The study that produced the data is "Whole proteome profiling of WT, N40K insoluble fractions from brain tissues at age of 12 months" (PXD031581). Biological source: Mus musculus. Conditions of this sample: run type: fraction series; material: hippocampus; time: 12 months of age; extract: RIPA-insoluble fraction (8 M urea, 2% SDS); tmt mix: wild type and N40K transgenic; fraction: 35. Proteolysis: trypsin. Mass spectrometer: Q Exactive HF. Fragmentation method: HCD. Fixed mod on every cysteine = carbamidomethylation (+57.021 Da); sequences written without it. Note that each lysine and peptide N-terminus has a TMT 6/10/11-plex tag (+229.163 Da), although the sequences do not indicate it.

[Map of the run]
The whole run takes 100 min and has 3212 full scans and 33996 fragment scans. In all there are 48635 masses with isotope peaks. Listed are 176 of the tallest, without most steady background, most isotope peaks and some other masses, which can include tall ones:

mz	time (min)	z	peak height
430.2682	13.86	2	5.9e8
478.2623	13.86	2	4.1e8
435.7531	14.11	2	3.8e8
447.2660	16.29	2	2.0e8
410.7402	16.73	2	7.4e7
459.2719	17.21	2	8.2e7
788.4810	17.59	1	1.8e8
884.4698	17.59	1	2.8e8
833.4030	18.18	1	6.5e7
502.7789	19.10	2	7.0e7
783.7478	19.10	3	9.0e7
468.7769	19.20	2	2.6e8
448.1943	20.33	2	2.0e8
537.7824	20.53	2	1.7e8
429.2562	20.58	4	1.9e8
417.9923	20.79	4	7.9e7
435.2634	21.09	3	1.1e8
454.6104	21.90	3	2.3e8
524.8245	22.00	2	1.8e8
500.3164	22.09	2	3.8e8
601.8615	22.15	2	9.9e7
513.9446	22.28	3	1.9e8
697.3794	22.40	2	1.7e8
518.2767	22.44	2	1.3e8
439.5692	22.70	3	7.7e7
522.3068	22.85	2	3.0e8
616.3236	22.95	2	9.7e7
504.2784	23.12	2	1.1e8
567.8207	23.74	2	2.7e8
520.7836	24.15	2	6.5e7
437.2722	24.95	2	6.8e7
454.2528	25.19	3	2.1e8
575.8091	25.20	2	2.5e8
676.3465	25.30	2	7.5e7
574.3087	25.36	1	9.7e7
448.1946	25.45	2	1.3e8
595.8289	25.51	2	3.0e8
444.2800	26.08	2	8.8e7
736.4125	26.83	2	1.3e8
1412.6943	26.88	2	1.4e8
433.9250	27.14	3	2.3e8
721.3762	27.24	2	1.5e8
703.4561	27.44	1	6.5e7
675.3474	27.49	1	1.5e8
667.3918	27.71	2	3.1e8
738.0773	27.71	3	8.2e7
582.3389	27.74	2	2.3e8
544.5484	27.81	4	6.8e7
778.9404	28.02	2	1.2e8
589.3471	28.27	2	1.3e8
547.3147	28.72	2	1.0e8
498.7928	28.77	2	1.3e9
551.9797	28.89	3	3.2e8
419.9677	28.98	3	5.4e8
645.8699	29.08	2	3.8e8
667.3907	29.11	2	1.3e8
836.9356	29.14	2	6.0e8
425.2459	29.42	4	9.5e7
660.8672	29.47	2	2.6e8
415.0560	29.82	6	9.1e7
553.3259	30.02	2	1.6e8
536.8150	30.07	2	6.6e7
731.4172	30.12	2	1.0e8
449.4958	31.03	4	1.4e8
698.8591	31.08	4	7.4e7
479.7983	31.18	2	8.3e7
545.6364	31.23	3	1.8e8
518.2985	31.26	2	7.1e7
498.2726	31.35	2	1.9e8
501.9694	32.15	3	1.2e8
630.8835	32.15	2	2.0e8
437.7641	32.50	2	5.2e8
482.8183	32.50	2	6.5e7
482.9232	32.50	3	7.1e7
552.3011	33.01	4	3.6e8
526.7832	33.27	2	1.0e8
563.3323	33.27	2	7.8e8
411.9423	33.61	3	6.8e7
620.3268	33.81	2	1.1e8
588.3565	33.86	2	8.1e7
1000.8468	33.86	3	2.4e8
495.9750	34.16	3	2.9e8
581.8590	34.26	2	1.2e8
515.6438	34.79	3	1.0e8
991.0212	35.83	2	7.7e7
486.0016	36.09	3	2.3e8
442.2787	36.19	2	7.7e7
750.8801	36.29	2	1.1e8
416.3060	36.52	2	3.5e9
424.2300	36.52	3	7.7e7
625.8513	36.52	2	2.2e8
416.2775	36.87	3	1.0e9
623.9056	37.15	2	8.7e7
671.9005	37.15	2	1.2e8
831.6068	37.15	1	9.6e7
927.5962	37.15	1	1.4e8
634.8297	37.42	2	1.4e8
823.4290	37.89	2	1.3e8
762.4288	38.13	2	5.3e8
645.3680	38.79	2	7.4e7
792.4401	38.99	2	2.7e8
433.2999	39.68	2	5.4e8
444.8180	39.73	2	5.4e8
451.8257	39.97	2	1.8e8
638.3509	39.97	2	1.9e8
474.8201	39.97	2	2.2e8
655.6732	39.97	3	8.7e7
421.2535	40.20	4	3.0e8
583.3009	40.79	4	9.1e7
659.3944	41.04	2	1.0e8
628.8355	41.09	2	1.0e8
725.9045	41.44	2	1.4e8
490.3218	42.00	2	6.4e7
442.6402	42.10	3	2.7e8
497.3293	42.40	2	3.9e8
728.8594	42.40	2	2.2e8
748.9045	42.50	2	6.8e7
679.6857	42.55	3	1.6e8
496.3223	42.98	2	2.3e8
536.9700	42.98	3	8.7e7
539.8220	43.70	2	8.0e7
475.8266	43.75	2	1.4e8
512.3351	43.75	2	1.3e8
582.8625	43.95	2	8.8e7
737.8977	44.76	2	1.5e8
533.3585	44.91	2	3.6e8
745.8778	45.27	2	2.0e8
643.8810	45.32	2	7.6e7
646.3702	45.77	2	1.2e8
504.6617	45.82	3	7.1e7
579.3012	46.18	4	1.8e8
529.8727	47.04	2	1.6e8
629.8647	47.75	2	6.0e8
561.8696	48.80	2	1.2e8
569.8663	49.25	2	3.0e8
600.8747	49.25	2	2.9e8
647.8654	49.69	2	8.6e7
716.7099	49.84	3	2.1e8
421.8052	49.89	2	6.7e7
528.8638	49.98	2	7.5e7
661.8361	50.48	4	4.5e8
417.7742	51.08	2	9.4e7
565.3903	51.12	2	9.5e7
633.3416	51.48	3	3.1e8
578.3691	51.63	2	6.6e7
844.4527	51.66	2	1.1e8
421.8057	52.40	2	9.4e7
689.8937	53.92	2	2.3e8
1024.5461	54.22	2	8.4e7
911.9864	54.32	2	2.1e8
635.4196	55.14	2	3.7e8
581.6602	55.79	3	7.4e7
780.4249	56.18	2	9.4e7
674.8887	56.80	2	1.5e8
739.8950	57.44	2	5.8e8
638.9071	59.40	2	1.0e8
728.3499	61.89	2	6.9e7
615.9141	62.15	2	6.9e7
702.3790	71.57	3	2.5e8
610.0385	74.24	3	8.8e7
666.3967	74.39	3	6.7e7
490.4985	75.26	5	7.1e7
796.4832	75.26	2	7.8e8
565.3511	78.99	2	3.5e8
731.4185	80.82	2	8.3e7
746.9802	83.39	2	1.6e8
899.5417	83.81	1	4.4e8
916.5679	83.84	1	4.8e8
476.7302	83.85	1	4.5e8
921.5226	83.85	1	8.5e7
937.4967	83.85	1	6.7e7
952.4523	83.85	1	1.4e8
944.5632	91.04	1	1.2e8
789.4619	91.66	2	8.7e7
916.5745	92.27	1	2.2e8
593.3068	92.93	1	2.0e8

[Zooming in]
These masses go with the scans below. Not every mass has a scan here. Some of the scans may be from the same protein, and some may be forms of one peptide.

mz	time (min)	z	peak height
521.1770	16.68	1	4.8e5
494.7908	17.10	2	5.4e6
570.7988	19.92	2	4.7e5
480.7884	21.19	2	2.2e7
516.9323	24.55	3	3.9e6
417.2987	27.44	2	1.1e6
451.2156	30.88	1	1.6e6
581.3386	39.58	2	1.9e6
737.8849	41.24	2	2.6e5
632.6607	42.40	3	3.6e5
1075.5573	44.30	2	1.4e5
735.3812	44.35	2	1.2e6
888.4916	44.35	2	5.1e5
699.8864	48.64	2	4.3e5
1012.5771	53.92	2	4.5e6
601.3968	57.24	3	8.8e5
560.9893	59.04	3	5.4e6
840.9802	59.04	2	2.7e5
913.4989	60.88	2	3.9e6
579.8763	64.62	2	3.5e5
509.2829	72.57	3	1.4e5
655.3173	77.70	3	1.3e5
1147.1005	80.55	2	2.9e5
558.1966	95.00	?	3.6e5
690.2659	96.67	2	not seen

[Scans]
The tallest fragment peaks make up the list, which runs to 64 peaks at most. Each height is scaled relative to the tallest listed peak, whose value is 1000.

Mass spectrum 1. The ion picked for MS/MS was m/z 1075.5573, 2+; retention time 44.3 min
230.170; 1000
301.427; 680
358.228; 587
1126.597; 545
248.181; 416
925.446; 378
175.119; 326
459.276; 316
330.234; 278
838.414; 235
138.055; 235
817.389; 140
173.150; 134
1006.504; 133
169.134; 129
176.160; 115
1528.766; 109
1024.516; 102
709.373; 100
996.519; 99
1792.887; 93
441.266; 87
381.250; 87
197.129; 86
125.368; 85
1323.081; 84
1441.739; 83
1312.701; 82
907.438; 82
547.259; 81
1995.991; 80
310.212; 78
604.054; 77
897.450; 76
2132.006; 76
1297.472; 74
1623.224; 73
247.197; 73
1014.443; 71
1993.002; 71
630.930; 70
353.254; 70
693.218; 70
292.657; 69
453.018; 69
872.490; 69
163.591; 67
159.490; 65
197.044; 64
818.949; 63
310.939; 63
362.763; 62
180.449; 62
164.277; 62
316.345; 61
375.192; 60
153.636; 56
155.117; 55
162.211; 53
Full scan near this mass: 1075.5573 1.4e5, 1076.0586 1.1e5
Assignment: QTYSESVPVIAAQGSNNR (confidence 99%)
Source protein: Centrosomal protein of 120 kDa (Cep120, Q7TSG1)
Annotated peaks:
m/z 175.12: y1 +R
m/z 547.26: y5
m/z 817.39: y8 +AAQ
m/z 1126.60: y11 +PVI
m/z 1312.70: y13 +SV
m/z 1441.74: y14 +E
m/z 1528.77: y15 +S
m/z 1792.89: y17 +TY
m/z 358.23: b1 +Q
m/z 459.28: b2 +T
m/z 709.37: b4 +YS
m/z 838.41: b5 +E
m/z 925.45: b6 +S
m/z 1024.52: b7 +V
m/z 441.27: b2-H2O
m/z 907.44: b6-H2O
m/z 1006.50: b7-H2O
m/z 330.23: a1
m/z 897.45: a6
m/z 996.52: a7
m/z 169.13: int. VP-CO
m/z 197.13: int. VP
m/z 310.21: int. PVI
m/z 381.25: int. PVIA
m/z 230.17: cleaved tag

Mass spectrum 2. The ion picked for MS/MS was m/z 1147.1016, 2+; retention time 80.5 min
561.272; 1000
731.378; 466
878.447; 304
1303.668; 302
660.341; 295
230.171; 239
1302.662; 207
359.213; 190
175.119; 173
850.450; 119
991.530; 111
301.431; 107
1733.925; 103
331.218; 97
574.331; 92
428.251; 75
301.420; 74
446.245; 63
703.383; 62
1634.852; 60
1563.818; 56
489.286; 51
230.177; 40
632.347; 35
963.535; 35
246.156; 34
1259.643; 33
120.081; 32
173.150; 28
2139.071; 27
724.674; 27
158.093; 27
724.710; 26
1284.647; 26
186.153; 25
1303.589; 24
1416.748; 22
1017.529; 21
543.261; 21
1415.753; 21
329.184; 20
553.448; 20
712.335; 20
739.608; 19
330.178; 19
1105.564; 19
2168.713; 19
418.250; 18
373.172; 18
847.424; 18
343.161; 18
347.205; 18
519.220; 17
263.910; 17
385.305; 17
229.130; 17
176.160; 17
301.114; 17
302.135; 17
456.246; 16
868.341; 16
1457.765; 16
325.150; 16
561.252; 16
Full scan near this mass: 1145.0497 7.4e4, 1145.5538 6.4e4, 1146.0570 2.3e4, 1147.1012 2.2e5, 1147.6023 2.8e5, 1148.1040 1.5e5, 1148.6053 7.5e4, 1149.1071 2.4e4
Assignment: ESDVAFIPTSGLSGENLTAR (confidence 99%)
Source protein: HBS1-like protein (Hbs1l, Q69ZS7)
Annotated peaks:
m/z 175.12: y1 +R
m/z 246.16: y2 +A
m/z 347.21: y3 +T
m/z 574.33: y5 +NL
m/z 847.42: y8 +SGE
m/z 1017.53: y10 +GL
m/z 1302.66: y13 +PTS
m/z 1415.75: y14 +I
m/z 359.21: b1 +E
m/z 446.25: b2 +S
m/z 561.27: b3 +D
m/z 660.34: b4 +V
m/z 731.38: b5 +A
m/z 878.45: b6 +F
m/z 991.53: b7 +I
m/z 158.09: y1-NH3
m/z 229.13: y2-NH3
m/z 330.18: y3-NH3
m/z 1284.65: y13-H2O
m/z 543.26: b3-H2O
m/z 331.22: a1
m/z 418.25: a2
m/z 632.35: a4
m/z 703.38: a5
m/z 850.45: a6
m/z 963.54: a7
m/z 301.11: int. GEN
m/z 302.14: int. SDV
m/z 329.18: int. NLT
m/z 343.16: int. PTSG
m/z 373.17: int. SDVA
m/z 456.25: int. PTSGL
m/z 120.08: imm F
m/z 230.17: cleaved tag
m/z 1303.67: y13 isotope
m/z 1416.75: y14 isotope

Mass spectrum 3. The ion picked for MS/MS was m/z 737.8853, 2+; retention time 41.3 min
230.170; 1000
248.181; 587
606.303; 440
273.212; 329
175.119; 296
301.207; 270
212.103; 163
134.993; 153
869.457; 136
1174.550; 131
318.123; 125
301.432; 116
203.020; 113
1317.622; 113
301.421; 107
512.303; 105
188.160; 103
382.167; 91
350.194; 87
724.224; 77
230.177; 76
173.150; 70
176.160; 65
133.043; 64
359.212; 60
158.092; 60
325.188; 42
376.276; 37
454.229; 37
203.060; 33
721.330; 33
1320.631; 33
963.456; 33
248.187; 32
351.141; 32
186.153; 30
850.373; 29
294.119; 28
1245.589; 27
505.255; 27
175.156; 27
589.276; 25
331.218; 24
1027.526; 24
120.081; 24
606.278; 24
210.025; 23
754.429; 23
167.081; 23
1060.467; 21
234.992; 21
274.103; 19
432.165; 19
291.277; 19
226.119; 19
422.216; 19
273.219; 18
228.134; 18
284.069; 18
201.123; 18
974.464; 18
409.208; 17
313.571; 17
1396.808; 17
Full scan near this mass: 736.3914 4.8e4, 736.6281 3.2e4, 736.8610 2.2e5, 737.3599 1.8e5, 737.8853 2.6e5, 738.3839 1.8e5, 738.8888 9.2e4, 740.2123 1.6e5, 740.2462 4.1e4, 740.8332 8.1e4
Assignment: APNLEDTGLCR (confidence 90%)
Source protein: AP-5 complex subunit sigma-1 (Ap5s1, Q9D742)
Annotated peaks:
m/z 175.12: y1 +R
m/z 505.26: y4 +GLC
m/z 606.30: y5 +T
m/z 721.33: y6 +D
m/z 850.37: y7 +E
m/z 963.46: y8 +L
m/z 1174.55: y10 +PN
m/z 301.21: b1 +A
m/z 512.30: b3 +PN
m/z 754.43: b5 +LE
m/z 869.46: b6 +D
m/z 1027.53: b8 +TG
m/z 158.09: y1-NH3
m/z 318.12: y2-NH3
m/z 589.28: y5-NH3
m/z 1060.47: y9-NH3
m/z 273.21: a1
m/z 274.10: int. DTG
m/z 325.19: int. PNL
m/z 454.23: int. PNLE
m/z 133.04: imm C(cam)
m/z 230.17: cleaved tag

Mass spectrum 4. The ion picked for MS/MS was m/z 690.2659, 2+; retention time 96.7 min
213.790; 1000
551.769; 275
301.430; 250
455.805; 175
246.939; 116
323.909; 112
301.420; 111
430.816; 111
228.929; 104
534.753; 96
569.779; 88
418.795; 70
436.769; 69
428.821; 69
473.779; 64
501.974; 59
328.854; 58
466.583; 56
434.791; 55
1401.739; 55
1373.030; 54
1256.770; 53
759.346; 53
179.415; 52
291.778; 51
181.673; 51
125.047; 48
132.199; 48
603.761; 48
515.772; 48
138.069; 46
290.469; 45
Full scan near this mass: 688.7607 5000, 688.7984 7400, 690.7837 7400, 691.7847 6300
Assignment: no reliable match

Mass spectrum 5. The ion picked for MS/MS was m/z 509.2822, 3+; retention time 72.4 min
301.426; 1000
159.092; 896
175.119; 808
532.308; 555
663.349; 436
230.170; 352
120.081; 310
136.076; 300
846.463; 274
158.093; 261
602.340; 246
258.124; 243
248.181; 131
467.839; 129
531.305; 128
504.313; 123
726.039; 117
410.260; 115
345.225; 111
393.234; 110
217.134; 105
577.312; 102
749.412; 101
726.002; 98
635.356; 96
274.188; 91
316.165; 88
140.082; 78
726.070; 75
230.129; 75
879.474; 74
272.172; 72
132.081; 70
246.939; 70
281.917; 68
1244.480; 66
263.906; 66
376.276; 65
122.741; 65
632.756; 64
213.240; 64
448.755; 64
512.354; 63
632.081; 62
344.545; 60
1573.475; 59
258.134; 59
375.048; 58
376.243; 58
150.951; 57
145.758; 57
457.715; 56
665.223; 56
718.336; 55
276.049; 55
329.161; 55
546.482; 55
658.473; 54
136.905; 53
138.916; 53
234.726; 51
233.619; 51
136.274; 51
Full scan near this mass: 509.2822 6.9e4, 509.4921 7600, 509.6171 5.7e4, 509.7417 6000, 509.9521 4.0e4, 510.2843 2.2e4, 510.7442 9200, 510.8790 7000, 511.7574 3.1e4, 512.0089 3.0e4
Assignment: YRMPFAWAVR (confidence 99%)
Source protein: Dedicator of cytokinesis protein 10 (Dock10, Q8BZN6)
Annotated peaks:
m/z 175.12: y1 +R
m/z 274.19: y2 +V
m/z 345.23: y3 +A
m/z 531.31: y4 +W
m/z 602.34: y5 +A
m/z 749.41: y6 +F
m/z 846.46: y7 +P
m/z 393.23: b1 +Y
m/z 158.09: y1-NH3
m/z 532.31: b2-NH3
m/z 663.35: b3-NH3
m/z 230.13: int. AW-CO
m/z 258.12: int. AW
m/z 316.17: int. PFA
m/z 329.16: int. AWA
m/z 120.08: imm F
m/z 136.08: imm Y
m/z 159.09: imm W
m/z 230.17: cleaved tag

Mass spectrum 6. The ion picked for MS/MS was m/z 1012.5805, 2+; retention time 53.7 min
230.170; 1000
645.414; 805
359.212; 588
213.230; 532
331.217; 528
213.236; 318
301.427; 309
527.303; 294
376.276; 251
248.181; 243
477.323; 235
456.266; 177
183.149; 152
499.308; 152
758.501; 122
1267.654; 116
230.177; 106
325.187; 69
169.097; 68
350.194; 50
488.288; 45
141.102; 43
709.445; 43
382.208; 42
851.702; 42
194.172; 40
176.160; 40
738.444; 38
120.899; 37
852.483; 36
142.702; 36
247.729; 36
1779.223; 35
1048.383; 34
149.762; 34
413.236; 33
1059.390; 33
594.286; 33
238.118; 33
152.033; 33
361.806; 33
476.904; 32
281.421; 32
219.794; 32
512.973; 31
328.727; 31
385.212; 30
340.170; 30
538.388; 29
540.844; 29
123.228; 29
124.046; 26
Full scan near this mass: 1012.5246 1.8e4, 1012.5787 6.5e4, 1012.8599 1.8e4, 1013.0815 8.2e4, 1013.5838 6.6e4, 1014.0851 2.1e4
Assignment: EPAPLNGSAAELPATK (confidence 90%)
Source protein: Paralemmin-1 (Palm, Q9Z0P4)
Annotated peaks:
m/z 376.28: y1 +K
m/z 477.32: y2 +T
m/z 645.41: y4 +PA
m/z 758.50: y5 +L
m/z 359.21: b1 +E
m/z 456.27: b2 +P
m/z 527.30: b3 +A
m/z 331.22: a1
m/z 499.31: a3
m/z 141.10: int. PA-CO
m/z 169.10: int. PA
m/z 325.19: int. PLN
m/z 382.21: int. PLNG
m/z 230.17: cleaved tag

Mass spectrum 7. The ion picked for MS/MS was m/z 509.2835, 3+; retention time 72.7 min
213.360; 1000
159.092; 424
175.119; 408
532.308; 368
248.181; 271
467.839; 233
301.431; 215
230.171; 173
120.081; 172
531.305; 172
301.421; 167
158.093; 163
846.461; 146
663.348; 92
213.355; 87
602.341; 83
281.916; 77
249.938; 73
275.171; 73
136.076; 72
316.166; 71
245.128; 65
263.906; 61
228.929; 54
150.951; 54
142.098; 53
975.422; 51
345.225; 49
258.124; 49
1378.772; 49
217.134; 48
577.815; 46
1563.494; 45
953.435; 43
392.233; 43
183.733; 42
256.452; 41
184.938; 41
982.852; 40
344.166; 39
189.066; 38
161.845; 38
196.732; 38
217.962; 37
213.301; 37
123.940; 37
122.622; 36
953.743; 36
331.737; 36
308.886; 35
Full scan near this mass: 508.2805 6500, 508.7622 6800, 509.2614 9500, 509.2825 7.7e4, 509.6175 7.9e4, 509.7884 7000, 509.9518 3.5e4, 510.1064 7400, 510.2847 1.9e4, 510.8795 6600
Same precursor as scan 5 and at about the same time. The peaks in common include that scan's y1, y3, y4, y5 and y7.
Assignment: YRMPFAWAVR (confidence 99%)
Source protein: Dedicator of cytokinesis protein 10 (Dock10, Q8BZN6)
Annotated peaks:
m/z 175.12: y1 +R
m/z 345.23: y3 +AV
m/z 531.31: y4 +W
m/z 602.34: y5 +A
m/z 846.46: y7 +PF
m/z 275.17: b2++ +YR
m/z 158.09: y1-NH3
m/z 532.31: b2-NH3
m/z 663.35: b3-NH3
m/z 316.17: int. PFA
m/z 120.08: imm F
m/z 136.08: imm Y
m/z 159.09: imm W
m/z 230.17: cleaved tag

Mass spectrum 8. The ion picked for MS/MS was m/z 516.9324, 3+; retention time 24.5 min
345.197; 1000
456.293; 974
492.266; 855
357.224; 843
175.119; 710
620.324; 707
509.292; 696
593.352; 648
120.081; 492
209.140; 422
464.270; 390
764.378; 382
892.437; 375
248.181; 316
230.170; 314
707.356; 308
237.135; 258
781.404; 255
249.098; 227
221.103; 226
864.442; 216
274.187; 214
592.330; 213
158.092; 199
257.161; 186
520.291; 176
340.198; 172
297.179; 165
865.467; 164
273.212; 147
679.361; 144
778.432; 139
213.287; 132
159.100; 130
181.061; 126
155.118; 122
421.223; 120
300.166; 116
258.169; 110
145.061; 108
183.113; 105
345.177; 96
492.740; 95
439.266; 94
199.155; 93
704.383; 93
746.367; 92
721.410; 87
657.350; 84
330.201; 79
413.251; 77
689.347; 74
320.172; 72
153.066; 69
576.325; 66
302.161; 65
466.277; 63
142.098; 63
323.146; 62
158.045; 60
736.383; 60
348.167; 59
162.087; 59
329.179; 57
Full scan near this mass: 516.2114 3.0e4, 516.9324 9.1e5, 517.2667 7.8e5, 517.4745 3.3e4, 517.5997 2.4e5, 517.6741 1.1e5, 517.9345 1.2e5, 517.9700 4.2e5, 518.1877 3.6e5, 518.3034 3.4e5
Assignment: DFQSGQHVM[Oxidation]VR (confidence 99%)
Source protein: Vesicle-fusing ATPase (Nsf, P46460)
Annotated peaks:
m/z 175.12: y1 +R
m/z 274.19: y2 +V
m/z 421.22: y3 +M[Oxidation]
m/z 520.29: y4 +V
m/z 657.35: y5 +H
m/z 329.18: y5++
m/z 345.20: b1 +D
m/z 492.27: b2 +F
m/z 620.32: b3 +Q
m/z 707.36: b4 +S
m/z 764.38: b5 +G
m/z 892.44: b6 +Q
m/z 158.09: y1-NH3
m/z 257.16: y2-NH3
m/z 357.22: y3-CH4SO
m/z 456.29: y4-CH4SO
m/z 593.35: y5-CH4SO
m/z 297.18: y5-CH4SO++
m/z 721.41: y6-CH4SO
m/z 778.43: y7-CH4SO
m/z 865.47: y8-CH4SO
m/z 689.35: b4-H2O
m/z 746.37: b5-H2O
m/z 464.27: a2
m/z 592.33: a3
m/z 679.36: a4
m/z 736.38: a5
m/z 864.44: a6
m/z 145.06: int. SG
m/z 209.14: int. HV-CO
m/z 237.14: int. HV
m/z 323.15: int. GQH
m/z 120.08: imm F
m/z 230.17: cleaved tag

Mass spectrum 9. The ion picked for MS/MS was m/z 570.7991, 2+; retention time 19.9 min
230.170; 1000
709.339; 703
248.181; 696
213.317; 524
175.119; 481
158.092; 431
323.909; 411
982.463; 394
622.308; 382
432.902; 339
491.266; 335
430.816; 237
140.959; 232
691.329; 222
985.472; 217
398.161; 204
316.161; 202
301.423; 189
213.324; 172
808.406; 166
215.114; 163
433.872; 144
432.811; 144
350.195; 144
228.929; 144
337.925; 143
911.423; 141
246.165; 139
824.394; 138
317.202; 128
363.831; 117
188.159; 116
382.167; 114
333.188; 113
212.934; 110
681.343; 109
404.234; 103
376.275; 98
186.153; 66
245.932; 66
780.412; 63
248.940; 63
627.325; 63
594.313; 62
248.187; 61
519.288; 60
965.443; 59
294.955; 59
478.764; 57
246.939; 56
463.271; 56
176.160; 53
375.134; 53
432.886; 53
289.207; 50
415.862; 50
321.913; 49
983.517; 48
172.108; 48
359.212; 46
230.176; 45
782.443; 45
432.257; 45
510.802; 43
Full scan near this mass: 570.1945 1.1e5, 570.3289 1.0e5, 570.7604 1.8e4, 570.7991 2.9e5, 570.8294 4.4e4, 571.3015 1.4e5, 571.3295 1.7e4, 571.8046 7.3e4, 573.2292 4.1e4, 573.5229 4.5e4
Assignment: SSSMSVTGR (confidence 99%)
Source protein: Neuron navigator 1 (Nav1, Q8CH77)
Annotated peaks:
m/z 175.12: y1 +R
m/z 333.19: y3 +TG
m/z 432.26: y4 +V
m/z 519.29: y5 +S
m/z 824.39: y8 +SSM
m/z 317.20: b1 +S
m/z 404.23: b2 +S
m/z 491.27: b3 +S
m/z 622.31: b4 +M
m/z 709.34: b5 +S
m/z 808.41: b6 +V
m/z 158.09: y1-NH3
m/z 215.11: y2-NH3
m/z 316.16: y3-NH3
m/z 691.33: b5-H2O
m/z 289.21: a1
m/z 463.27: a3
m/z 594.31: a4
m/z 681.34: a5
m/z 780.41: a6
m/z 230.17: cleaved tag

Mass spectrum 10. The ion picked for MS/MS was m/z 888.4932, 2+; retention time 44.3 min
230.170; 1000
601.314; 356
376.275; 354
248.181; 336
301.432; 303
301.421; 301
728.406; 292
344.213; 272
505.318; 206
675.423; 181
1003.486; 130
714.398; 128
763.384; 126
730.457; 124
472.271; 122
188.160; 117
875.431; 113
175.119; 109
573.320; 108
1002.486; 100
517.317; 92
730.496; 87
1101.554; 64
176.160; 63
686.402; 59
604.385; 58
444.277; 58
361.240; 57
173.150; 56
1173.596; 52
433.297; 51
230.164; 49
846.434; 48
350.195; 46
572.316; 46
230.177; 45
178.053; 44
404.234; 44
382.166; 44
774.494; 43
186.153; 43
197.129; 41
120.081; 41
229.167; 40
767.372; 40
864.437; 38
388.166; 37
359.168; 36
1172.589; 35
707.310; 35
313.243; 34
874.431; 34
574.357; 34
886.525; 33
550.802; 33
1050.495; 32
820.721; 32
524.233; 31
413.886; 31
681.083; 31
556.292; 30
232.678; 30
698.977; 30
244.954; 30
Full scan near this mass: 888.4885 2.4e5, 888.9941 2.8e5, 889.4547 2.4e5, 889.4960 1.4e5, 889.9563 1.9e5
Assignment: NQELCQVAVEK (confidence 99%)
Source protein: Plexin-C1 (Plxnc1, Q9QZC2)
Annotated peaks:
m/z 376.28: y1 +K
m/z 505.32: y2 +E
m/z 604.39: y3 +V
m/z 675.42: y4 +A
m/z 774.49: y5 +V
m/z 344.21: b1 +N
m/z 472.27: b2 +Q
m/z 601.31: b3 +E
m/z 714.40: b4 +L
m/z 874.43: b5 +C
m/z 1002.49: b6 +Q
m/z 1101.55: b7 +V
m/z 1172.59: b8 +A
m/z 444.28: a2
m/z 573.32: a3
m/z 686.40: a4
m/z 846.43: a5
m/z 388.17: int. CQV
m/z 230.17: cleaved tag

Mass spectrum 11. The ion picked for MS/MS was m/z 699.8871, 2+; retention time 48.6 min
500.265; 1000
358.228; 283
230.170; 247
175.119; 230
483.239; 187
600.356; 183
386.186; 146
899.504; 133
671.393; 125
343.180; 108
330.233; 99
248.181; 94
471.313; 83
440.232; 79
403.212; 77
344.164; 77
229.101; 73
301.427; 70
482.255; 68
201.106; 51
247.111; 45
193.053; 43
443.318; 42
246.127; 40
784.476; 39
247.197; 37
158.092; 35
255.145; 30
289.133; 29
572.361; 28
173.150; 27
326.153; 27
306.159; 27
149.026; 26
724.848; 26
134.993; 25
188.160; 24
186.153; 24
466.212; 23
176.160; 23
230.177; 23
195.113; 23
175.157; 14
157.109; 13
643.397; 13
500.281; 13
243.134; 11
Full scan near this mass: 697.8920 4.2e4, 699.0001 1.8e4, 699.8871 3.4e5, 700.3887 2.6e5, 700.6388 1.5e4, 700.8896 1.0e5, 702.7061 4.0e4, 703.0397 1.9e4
Assignment: QIEALDPPMR (confidence 99%)
Source protein: TRAF-type zinc finger domain-containing protein 1 (Trafd1, Q3UDK1)
Annotated peaks:
m/z 175.12: y1 +R
m/z 306.16: y2 +M
m/z 403.21: y3 +P
m/z 500.27: y4 +P
m/z 358.23: b1 +Q
m/z 471.31: b2 +I
m/z 600.36: b3 +E
m/z 671.39: b4 +A
m/z 784.48: b5 +L
m/z 899.50: b6 +D
m/z 157.11: y1-H2O
m/z 158.09: y1-NH3
m/z 289.13: y2-NH3
m/z 386.19: y3-NH3
m/z 482.26: y4-H2O
m/z 483.24: y4-NH3
m/z 330.23: a1
m/z 443.32: a2
m/z 572.36: a3
m/z 643.40: a4
m/z 195.11: int. PP
m/z 201.11: int. PM-CO
m/z 229.10: int. PM
m/z 243.13: int. IE
m/z 326.15: int. PPM
m/z 230.17: cleaved tag

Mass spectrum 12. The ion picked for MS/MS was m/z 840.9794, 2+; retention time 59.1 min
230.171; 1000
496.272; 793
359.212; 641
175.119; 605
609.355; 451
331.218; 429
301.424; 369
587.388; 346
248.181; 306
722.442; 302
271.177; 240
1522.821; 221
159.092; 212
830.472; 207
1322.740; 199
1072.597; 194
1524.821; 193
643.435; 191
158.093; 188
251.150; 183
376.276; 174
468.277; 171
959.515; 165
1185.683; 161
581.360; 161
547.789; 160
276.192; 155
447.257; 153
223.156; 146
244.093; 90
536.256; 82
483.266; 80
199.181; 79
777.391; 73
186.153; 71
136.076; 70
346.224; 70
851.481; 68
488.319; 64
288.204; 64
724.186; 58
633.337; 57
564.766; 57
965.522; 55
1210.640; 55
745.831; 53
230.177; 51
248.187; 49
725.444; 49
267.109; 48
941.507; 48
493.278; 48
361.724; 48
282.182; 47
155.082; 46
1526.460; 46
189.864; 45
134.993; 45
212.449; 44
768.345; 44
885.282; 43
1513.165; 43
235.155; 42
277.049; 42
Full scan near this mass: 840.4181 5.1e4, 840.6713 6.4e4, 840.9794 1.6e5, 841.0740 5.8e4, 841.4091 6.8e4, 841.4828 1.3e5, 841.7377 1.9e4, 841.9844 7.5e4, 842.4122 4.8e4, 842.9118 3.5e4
Assignment: EHLIENEVSILR (confidence 99%)
Source protein: Serine/threonine-protein kinase DCLK2 (Dclk2, Q6PGN3)
Annotated peaks:
m/z 175.12: y1 +R
m/z 288.20: y2 +L
m/z 488.32: y4 +SI
m/z 587.39: y5 +V
m/z 830.47: y7 +NE
m/z 959.52: y8 +E
m/z 1072.60: y9 +I
m/z 1185.68: y10 +L
m/z 1322.74: y11 +H
m/z 359.21: b1 +E
m/z 496.27: b2 +H
m/z 609.36: b3 +L
m/z 722.44: b4 +I
m/z 851.48: b5 +E
m/z 965.52: b6 +N
m/z 483.27: b6++
m/z 547.79: b7++ +E
m/z 158.09: y1-NH3
m/z 271.18: y2-NH3
m/z 941.51: y8-H2O
m/z 331.22: a1
m/z 468.28: a2
m/z 581.36: a3
m/z 223.16: int. HL-CO
m/z 244.09: int. EN
m/z 251.15: int. HL
m/z 493.28: int. HLIE
m/z 230.17: cleaved tag

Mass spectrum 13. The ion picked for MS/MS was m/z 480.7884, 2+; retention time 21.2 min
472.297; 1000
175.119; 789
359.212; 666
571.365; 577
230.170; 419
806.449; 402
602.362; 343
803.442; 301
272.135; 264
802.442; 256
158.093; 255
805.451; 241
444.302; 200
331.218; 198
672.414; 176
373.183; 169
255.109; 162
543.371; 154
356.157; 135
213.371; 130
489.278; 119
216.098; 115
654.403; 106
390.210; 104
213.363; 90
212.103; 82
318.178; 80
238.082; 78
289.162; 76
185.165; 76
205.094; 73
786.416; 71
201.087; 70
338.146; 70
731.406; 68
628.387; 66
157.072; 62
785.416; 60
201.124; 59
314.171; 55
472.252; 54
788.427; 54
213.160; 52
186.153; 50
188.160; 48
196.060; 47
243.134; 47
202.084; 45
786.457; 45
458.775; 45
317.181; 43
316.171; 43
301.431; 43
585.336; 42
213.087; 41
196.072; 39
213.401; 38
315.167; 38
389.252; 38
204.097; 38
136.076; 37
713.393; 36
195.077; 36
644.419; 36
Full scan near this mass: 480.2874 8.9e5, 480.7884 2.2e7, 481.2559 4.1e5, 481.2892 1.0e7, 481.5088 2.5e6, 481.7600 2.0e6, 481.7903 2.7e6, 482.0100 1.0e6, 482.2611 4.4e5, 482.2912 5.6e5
Assignment: ELVGRAS (confidence 75%) / something else (confidence 25%)
Source protein: Protein diaphanous homolog 1 (Diaph1, O08808), if the peptide is right
Annotated peaks:
m/z 390.21: y4
m/z 489.28: y5 +V
m/z 602.36: y6 +L
m/z 359.21: b1 +E
m/z 472.30: b2 +L
m/z 571.37: b3 +V
m/z 628.39: b4 +G
m/z 373.18: y4-NH3
m/z 472.25: y5-NH3
m/z 585.34: y6-NH3
m/z 331.22: a1
m/z 444.30: a2
m/z 543.37: a3
m/z 230.17: cleaved tag

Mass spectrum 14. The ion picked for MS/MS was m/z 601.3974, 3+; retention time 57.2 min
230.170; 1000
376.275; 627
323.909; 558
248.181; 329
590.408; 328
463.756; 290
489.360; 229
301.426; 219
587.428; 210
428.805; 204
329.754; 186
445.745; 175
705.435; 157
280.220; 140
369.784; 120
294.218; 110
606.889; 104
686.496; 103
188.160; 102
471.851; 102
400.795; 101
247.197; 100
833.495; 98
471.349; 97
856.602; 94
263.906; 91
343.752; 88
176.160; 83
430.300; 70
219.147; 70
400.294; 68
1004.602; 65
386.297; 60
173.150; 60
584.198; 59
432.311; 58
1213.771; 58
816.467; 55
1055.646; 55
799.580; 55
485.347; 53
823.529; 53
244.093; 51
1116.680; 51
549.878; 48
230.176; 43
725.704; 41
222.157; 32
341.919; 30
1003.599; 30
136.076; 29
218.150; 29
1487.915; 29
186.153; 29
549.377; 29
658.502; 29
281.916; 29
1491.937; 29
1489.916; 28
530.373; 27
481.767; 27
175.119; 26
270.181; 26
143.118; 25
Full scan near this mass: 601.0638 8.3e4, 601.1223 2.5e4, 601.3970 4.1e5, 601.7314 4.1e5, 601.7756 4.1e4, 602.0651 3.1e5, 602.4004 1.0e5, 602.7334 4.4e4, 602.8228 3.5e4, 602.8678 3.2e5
Assignment: KVLGLQDTIK (confidence 99%)
Source protein: Paralemmin-1 (Palm, Q9Z0P4)
Annotated peaks:
m/z 376.28: y1 +K
m/z 489.36: y2 +I
m/z 590.41: y3 +T
m/z 705.44: y4 +D
m/z 833.50: y5 +Q
m/z 1003.60: y7 +GL
m/z 1116.68: y8 +L
m/z 587.43: b1 +K
m/z 294.22: b1++
m/z 686.50: b2 +V
m/z 343.75: b2++
m/z 799.58: b3 +L
m/z 400.29: b3++
m/z 856.60: b4 +G
m/z 428.81: b4++
m/z 485.35: b5++ +L
m/z 549.38: b6++ +Q
m/z 606.89: b7++ +D
m/z 471.35: y2-H2O
m/z 816.47: y5-NH3
m/z 658.50: a2
m/z 270.18: int. VLG
m/z 230.17: cleaved tag

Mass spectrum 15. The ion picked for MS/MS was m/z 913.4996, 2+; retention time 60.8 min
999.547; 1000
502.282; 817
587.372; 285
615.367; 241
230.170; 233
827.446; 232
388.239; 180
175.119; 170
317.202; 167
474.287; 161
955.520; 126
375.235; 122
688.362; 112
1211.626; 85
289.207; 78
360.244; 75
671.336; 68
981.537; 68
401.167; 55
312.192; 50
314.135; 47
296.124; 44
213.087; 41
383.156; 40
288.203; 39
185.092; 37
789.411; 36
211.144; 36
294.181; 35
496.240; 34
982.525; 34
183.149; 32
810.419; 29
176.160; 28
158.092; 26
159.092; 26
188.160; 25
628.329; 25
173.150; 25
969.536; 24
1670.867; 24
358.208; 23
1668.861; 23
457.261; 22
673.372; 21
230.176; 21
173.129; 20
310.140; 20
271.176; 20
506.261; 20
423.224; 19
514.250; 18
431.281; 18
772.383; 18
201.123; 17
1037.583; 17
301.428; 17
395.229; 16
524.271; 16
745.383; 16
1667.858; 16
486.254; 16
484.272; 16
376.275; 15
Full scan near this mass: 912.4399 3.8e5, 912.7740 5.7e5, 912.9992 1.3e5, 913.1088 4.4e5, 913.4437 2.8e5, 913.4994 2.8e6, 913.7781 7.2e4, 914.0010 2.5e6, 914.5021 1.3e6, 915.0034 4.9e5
Assignment: SANIPDPLTPSESIR (confidence 99%)
Source protein: Dedicator of cytokinesis protein 10 (Dock10, Q8BZN6)
Annotated peaks:
m/z 175.12: y1 +R
m/z 288.20: y2 +I
m/z 375.24: y3 +S
m/z 688.36: y6 +PSE
m/z 789.41: y7 +T
m/z 999.55: y9 +PL
m/z 1211.63: y11 +PD
m/z 317.20: b1 +S
m/z 388.24: b2 +A
m/z 502.28: b3 +N
m/z 615.37: b4 +I
m/z 827.45: b6 +PD
m/z 1037.58: b8 +PL
m/z 158.09: y1-NH3
m/z 271.18: y2-NH3
m/z 358.21: y3-NH3
m/z 671.34: y6-NH3
m/z 772.38: y7-NH3
m/z 981.54: y9-H2O
m/z 982.53: y9-NH3
m/z 484.27: b3-H2O
m/z 810.42: b6-NH3
m/z 289.21: a1
m/z 360.24: a2
m/z 474.29: a3
m/z 587.37: a4
m/z 173.13: int. SI-CO
m/z 183.15: int. IP-CO
m/z 185.09: int. PS
m/z 201.12: int. SI
m/z 211.14: int. IP
m/z 213.09: int. PD
m/z 294.18: int. PLT-H2O
m/z 296.12: int. PSE-H2O
m/z 310.14: int. PDP
m/z 312.19: int. PLT
m/z 314.14: int. PSE
m/z 401.17: int. PSES
m/z 423.22: int. IPDP
m/z 514.25: int. PSESI
m/z 524.27: int. PDPLT
m/z 230.17: cleaved tag

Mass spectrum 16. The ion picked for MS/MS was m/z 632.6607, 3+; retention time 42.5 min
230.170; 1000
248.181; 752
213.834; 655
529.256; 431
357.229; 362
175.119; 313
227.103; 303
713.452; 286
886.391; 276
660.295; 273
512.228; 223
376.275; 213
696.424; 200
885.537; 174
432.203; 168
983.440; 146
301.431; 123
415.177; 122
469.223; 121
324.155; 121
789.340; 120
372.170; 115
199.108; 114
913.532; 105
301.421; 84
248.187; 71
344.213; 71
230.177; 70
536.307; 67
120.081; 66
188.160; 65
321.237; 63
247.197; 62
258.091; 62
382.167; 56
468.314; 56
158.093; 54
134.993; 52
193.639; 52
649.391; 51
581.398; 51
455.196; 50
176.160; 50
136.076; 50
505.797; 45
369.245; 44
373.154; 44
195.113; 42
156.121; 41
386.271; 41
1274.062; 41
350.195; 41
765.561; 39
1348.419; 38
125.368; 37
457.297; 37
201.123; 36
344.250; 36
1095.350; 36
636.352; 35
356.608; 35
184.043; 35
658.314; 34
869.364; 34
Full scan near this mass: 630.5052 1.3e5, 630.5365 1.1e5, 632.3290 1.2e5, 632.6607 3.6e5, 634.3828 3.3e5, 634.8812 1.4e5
Assignment: RVLDAEPPEMPPCR (confidence 99%)
Source protein: Neuron navigator 1 (Nav1, Q8CH77)
Annotated peaks:
m/z 175.12: y1 +R
m/z 432.20: y3 +PC
m/z 529.26: y4 +P
m/z 660.30: y5 +M
m/z 789.34: y6 +E
m/z 886.39: y7 +P
m/z 983.44: y8 +P
m/z 386.27: b1 +R
m/z 193.64: b1++
m/z 713.45: b4 +VLD
m/z 357.23: b4++
m/z 913.53: b6 +AE
m/z 505.80: b7++ +P
m/z 158.09: y1-NH3
m/z 415.18: y3-NH3
m/z 512.23: y4-NH3
m/z 869.36: y7-NH3
m/z 468.31: b2-NH3
m/z 581.40: b3-NH3
m/z 696.42: b4-NH3
m/z 885.54: a6
m/z 324.16: int. EPP
m/z 455.20: int. PPEM
m/z 230.17: cleaved tag

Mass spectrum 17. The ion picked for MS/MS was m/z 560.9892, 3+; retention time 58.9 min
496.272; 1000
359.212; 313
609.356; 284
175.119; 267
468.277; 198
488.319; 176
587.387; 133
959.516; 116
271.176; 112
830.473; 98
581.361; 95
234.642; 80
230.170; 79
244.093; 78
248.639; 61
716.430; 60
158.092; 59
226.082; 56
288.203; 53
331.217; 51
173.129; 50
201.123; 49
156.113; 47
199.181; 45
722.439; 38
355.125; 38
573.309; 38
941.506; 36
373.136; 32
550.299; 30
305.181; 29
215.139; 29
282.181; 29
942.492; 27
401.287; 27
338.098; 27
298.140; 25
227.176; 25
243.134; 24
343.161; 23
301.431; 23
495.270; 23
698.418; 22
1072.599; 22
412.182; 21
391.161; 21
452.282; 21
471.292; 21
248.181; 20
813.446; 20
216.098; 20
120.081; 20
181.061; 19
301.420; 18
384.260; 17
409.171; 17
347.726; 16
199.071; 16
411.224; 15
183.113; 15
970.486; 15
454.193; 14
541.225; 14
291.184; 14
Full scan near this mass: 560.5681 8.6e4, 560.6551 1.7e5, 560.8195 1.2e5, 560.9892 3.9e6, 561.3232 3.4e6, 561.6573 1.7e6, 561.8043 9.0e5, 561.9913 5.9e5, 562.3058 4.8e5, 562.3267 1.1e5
Same neutral mass as scan 12, in a different charge state and at about the same time. Shared peaks include that scan's b4, y1, y2, y4, y5, y7, y8 and y9.
Assignment: EHLIENEVSILR (confidence 99%)
Source protein: Serine/threonine-protein kinase DCLK2 (Dclk2, Q6PGN3)
Annotated peaks:
m/z 175.12: y1 +R
m/z 288.20: y2 +L
m/z 401.29: y3 +I
m/z 488.32: y4 +S
m/z 587.39: y5 +V
m/z 716.43: y6 +E
m/z 830.47: y7 +N
m/z 959.52: y8 +E
m/z 1072.60: y9 +I
m/z 359.21: b1 +E
m/z 496.27: b2 +H
m/z 248.64: b2++
m/z 609.36: b3 +L
m/z 305.18: b3++
m/z 722.44: b4 +I
m/z 158.09: y1-NH3
m/z 271.18: y2-NH3
m/z 384.26: y3-NH3
m/z 471.29: y4-NH3
m/z 698.42: y6-H2O
m/z 813.45: y7-NH3
m/z 941.51: y8-H2O
m/z 942.49: y8-NH3
m/z 331.22: a1
m/z 468.28: a2
m/z 581.36: a3
m/z 173.13: int. SI-CO
m/z 183.11: int. SI-H2O
m/z 199.18: int. LI-CO
m/z 201.12: int. SI
m/z 215.14: int. IE-CO
m/z 216.10: int. EN-CO
m/z 226.08: int. EN-H2O
m/z 227.18: int. LI
m/z 243.13: int. IE
m/z 244.09: int. EN
m/z 343.16: int. NEV
m/z 355.13: int. ENE-H2O
m/z 373.14: int. ENE
m/z 230.17: cleaved tag

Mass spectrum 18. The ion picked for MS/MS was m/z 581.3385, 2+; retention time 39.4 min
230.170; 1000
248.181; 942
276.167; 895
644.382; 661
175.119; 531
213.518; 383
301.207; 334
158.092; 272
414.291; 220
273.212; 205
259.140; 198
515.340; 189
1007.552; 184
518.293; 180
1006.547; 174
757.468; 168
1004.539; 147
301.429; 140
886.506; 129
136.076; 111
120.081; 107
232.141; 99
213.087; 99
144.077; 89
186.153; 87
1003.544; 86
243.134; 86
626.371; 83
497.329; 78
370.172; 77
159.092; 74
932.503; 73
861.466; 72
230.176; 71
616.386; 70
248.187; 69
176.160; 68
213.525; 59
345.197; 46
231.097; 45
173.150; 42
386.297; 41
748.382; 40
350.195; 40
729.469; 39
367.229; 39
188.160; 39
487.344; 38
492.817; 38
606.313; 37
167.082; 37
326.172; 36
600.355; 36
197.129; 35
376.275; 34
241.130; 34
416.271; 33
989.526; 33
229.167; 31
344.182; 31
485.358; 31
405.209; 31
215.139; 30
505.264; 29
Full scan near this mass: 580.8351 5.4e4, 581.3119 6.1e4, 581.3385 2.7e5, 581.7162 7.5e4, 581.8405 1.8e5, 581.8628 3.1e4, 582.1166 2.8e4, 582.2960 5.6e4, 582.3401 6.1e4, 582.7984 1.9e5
Assignment: ALTELETR (confidence 99%)
Source protein: Centrosomal protein of 120 kDa (Cep120, Q7TSG1)
Annotated peaks:
m/z 175.12: y1 +R
m/z 276.17: y2 +T
m/z 405.21: y3 +E
m/z 518.29: y4 +L
m/z 748.38: y6 +TE
m/z 861.47: y7 +L
m/z 301.21: b1 +A
m/z 414.29: b2 +L
m/z 515.34: b3 +T
m/z 644.38: b4 +E
m/z 757.47: b5 +L
m/z 886.51: b6 +E
m/z 158.09: y1-NH3
m/z 259.14: y2-NH3
m/z 497.33: b3-H2O
m/z 626.37: b4-H2O
m/z 273.21: a1
m/z 386.30: a2
m/z 487.34: a3
m/z 616.39: a4
m/z 729.47: a5
m/z 197.13: int. LT-H2O
m/z 213.09: int. TE-H2O
m/z 215.14: int. LT
m/z 231.10: int. TE
m/z 243.13: int. EL
m/z 326.17: int. LTE-H2O
m/z 344.18: int. LTE
m/z 230.17: cleaved tag

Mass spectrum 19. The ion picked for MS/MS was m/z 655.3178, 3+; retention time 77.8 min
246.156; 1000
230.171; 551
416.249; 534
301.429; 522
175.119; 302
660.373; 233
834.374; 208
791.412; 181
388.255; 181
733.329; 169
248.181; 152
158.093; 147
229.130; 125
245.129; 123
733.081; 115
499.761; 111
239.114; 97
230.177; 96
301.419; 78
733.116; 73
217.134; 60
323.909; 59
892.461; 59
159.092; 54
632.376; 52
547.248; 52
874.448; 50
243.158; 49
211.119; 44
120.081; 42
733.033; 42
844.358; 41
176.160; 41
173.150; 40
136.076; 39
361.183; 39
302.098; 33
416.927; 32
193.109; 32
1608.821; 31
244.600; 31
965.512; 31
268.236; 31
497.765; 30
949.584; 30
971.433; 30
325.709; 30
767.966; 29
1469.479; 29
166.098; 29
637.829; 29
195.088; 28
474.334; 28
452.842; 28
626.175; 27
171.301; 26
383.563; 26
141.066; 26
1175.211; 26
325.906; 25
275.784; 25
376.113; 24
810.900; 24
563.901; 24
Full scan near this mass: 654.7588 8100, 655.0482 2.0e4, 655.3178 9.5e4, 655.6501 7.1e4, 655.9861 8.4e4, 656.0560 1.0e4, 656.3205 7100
Assignment: WPFMTTHTWGEDAR (confidence 99%)
Source protein: Neuroendocrine convertase 2 (Pcsk2, P21661)
Annotated peaks:
m/z 175.12: y1 +R
m/z 246.16: y2 +A
m/z 361.18: y3 +D
m/z 547.25: y5 +GE
m/z 733.33: y6 +W
m/z 834.37: y7 +T
m/z 971.43: y8 +H
m/z 416.25: b1 +W
m/z 660.37: b3 +PF
m/z 791.41: b4 +M
m/z 892.46: b5 +T
m/z 158.09: y1-NH3
m/z 229.13: y2-NH3
m/z 874.45: b5-H2O
m/z 388.26: a1
m/z 632.38: a3
m/z 211.12: int. TH-CO
m/z 217.13: int. PF-CO
m/z 239.11: int. TH
m/z 245.13: int. PF
m/z 302.10: int. GED
m/z 120.08: imm F
m/z 159.09: imm W
m/z 230.17: cleaved tag

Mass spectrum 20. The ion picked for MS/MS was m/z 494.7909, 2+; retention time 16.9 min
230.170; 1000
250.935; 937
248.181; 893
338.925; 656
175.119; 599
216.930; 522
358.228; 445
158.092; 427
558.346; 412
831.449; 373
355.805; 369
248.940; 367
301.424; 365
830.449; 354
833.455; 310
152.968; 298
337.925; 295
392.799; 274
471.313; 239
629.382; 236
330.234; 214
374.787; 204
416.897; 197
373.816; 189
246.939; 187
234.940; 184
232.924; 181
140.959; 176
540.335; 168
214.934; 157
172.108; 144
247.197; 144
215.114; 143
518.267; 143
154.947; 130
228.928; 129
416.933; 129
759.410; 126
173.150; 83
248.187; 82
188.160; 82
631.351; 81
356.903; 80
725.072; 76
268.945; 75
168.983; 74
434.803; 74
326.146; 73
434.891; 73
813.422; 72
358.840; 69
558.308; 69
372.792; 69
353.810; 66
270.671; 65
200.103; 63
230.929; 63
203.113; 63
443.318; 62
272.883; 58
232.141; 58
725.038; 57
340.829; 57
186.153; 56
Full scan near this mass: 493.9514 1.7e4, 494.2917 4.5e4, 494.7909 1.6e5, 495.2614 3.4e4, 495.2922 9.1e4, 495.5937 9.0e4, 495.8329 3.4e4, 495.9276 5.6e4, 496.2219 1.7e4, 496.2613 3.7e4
Assignment: QISAQGR (confidence 99%)
Source protein: Serine/threonine-protein kinase DCLK2 (Dclk2, Q6PGN3)
Annotated peaks:
m/z 175.12: y1 +R
m/z 232.14: y2 +G
m/z 518.27: y5 +SAQ
m/z 631.35: y6 +I
m/z 358.23: b1 +Q
m/z 471.31: b2 +I
m/z 558.35: b3 +S
m/z 629.38: b4 +A
m/z 158.09: y1-NH3
m/z 215.11: y2-NH3
m/z 540.34: b3-H2O
m/z 330.23: a1
m/z 443.32: a2
m/z 230.17: cleaved tag

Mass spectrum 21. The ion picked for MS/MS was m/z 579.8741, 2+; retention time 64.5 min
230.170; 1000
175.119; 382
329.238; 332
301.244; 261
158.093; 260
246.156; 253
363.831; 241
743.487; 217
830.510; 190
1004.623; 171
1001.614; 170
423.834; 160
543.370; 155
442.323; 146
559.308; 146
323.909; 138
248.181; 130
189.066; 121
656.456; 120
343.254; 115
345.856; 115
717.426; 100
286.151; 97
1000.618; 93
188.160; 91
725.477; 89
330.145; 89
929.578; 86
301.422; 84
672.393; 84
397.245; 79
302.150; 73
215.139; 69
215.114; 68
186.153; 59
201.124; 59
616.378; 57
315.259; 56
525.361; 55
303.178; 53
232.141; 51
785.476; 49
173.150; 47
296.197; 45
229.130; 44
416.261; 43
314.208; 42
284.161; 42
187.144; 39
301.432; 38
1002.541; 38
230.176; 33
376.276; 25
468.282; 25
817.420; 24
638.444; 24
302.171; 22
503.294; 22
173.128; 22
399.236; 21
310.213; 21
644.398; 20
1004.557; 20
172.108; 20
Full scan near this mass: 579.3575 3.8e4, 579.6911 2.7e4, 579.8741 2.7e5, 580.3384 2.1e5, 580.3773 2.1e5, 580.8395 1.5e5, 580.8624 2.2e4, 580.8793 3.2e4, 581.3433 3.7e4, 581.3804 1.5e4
Assignment: VITLSLAGR (confidence 99%)
Source protein: Copine-2 (Cpne2, P59108)
Annotated peaks:
m/z 175.12: y1 +R
m/z 232.14: y2 +G
m/z 303.18: y3 +A
m/z 416.26: y4 +L
m/z 503.29: y5 +S
m/z 616.38: y6 +L
m/z 717.43: y7 +T
m/z 830.51: y8 +I
m/z 329.24: b1 +V
m/z 442.32: b2 +I
m/z 543.37: b3 +T
m/z 656.46: b4 +L
m/z 743.49: b5 +S
m/z 158.09: y1-NH3
m/z 215.11: y2-NH3
m/z 286.15: y3-NH3
m/z 399.24: y4-NH3
m/z 525.36: b3-H2O
m/z 638.44: b4-H2O
m/z 725.48: b5-H2O
m/z 301.24: a1
m/z 284.16: int. TLS-H2O
m/z 296.20: int. LSL-H2O
m/z 302.17: int. TLS
m/z 314.21: int. LSL
m/z 230.17: cleaved tag

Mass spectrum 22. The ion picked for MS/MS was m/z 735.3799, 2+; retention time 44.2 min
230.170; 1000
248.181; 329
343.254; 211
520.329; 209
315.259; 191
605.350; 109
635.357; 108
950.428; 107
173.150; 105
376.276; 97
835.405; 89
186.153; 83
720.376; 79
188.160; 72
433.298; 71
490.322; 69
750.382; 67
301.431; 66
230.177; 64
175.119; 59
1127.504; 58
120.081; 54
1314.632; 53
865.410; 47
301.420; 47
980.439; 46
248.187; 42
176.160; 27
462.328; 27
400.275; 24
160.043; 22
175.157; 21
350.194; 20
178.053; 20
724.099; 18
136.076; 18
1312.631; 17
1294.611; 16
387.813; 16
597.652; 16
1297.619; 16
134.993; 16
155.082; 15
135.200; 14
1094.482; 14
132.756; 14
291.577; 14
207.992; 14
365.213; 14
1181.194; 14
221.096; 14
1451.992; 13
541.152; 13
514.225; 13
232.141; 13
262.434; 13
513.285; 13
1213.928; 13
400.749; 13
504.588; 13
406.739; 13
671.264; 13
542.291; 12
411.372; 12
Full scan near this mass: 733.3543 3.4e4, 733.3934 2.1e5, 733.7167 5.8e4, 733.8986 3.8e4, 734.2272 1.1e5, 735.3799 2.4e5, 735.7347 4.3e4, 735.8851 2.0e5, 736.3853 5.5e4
Assignment: LFDDDDSGK (confidence 99%)
Source protein: Centrin-3 (Cetn3, O35648)
Annotated peaks:
m/z 376.28: y1 +K
m/z 433.30: y2 +G
m/z 520.33: y3 +S
m/z 635.36: y4 +D
m/z 750.38: y5 +D
m/z 865.41: y6 +D
m/z 980.44: y7 +D
m/z 1127.50: y8 +F
m/z 343.25: b1 +L
m/z 490.32: b2 +F
m/z 605.35: b3 +D
m/z 720.38: b4 +D
m/z 835.41: b5 +D
m/z 950.43: b6 +D
m/z 1094.48: b8 +SG
m/z 315.26: a1
m/z 462.33: a2
m/z 120.08: imm F
m/z 230.17: cleaved tag

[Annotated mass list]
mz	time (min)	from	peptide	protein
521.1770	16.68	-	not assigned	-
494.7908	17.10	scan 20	QISAQGR	Dclk2
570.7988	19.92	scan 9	SSSMSVTGR	Nav1
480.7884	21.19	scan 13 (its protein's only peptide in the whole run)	ELVGRAS (uncertain)	Diaph1, if the peptide is right (rests on one peptide)
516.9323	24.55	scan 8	DFQSGQHVM[Oxidation]VR	Nsf
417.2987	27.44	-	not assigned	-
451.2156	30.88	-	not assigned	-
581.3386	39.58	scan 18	ALTELETR	Cep120
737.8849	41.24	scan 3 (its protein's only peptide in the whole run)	APNLEDTGLCR	Ap5s1 (rests on one peptide)
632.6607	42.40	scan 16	RVLDAEPPEMPPCR	Nav1
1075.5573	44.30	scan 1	QTYSESVPVIAAQGSNNR	Cep120
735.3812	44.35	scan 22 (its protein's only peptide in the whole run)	LFDDDDSGK	Cetn3 (rests on one peptide)
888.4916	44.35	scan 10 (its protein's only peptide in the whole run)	NQELCQVAVEK	Plxnc1 (rests on one peptide)
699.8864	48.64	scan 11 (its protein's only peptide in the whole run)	QIEALDPPMR	Trafd1 (rests on one peptide)
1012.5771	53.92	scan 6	EPAPLNGSAAELPATK	Palm
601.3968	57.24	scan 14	KVLGLQDTIK	Palm
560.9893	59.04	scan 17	EHLIENEVSILR	Dclk2
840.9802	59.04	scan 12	EHLIENEVSILR	Dclk2
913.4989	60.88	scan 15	SANIPDPLTPSESIR	Dock10
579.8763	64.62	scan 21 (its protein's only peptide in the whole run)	VITLSLAGR	Cpne2 (rests on one peptide)
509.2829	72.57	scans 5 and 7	YRMPFAWAVR	Dock10
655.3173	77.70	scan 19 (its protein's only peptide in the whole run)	WPFMTTHTWGEDAR	Pcsk2 (rests on one peptide)
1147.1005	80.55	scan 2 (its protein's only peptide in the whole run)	ESDVAFIPTSGLSGENLTAR	Hbs1l (rests on one peptide)
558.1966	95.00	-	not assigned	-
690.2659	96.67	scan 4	not assigned	-

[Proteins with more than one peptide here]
- Scans 1 and 18: 2 peptides of Centrosomal protein of 120 kDa (Cep120, Q7TSG1). These scans cover residues 578-595 and 718-725 of its 988 residues.
- Scans 5, 7 and 15: 2 peptides of Dedicator of cytokinesis protein 10 (Dock10, Q8BZN6). These scans cover residues 553-562 and 1117-1131 of its 2187 residues.
- Scans 6 and 14: 2 peptides of Paralemmin-1 (Palm, Q9Z0P4). These scans cover residues 315-324 and 338-353 of its 383 residues.
- Scans 9 and 16: 2 peptides of Neuron navigator 1 (Nav1, Q8CH77). These scans cover residues 682-690 and 1494-1507 of its 1875 residues.
- Scans 12, 17 and 20: 2 peptides of Serine/threonine-protein kinase DCLK2 (Dclk2, Q6PGN3). These scans cover residues 352-358 and 433-444 of its 756 residues.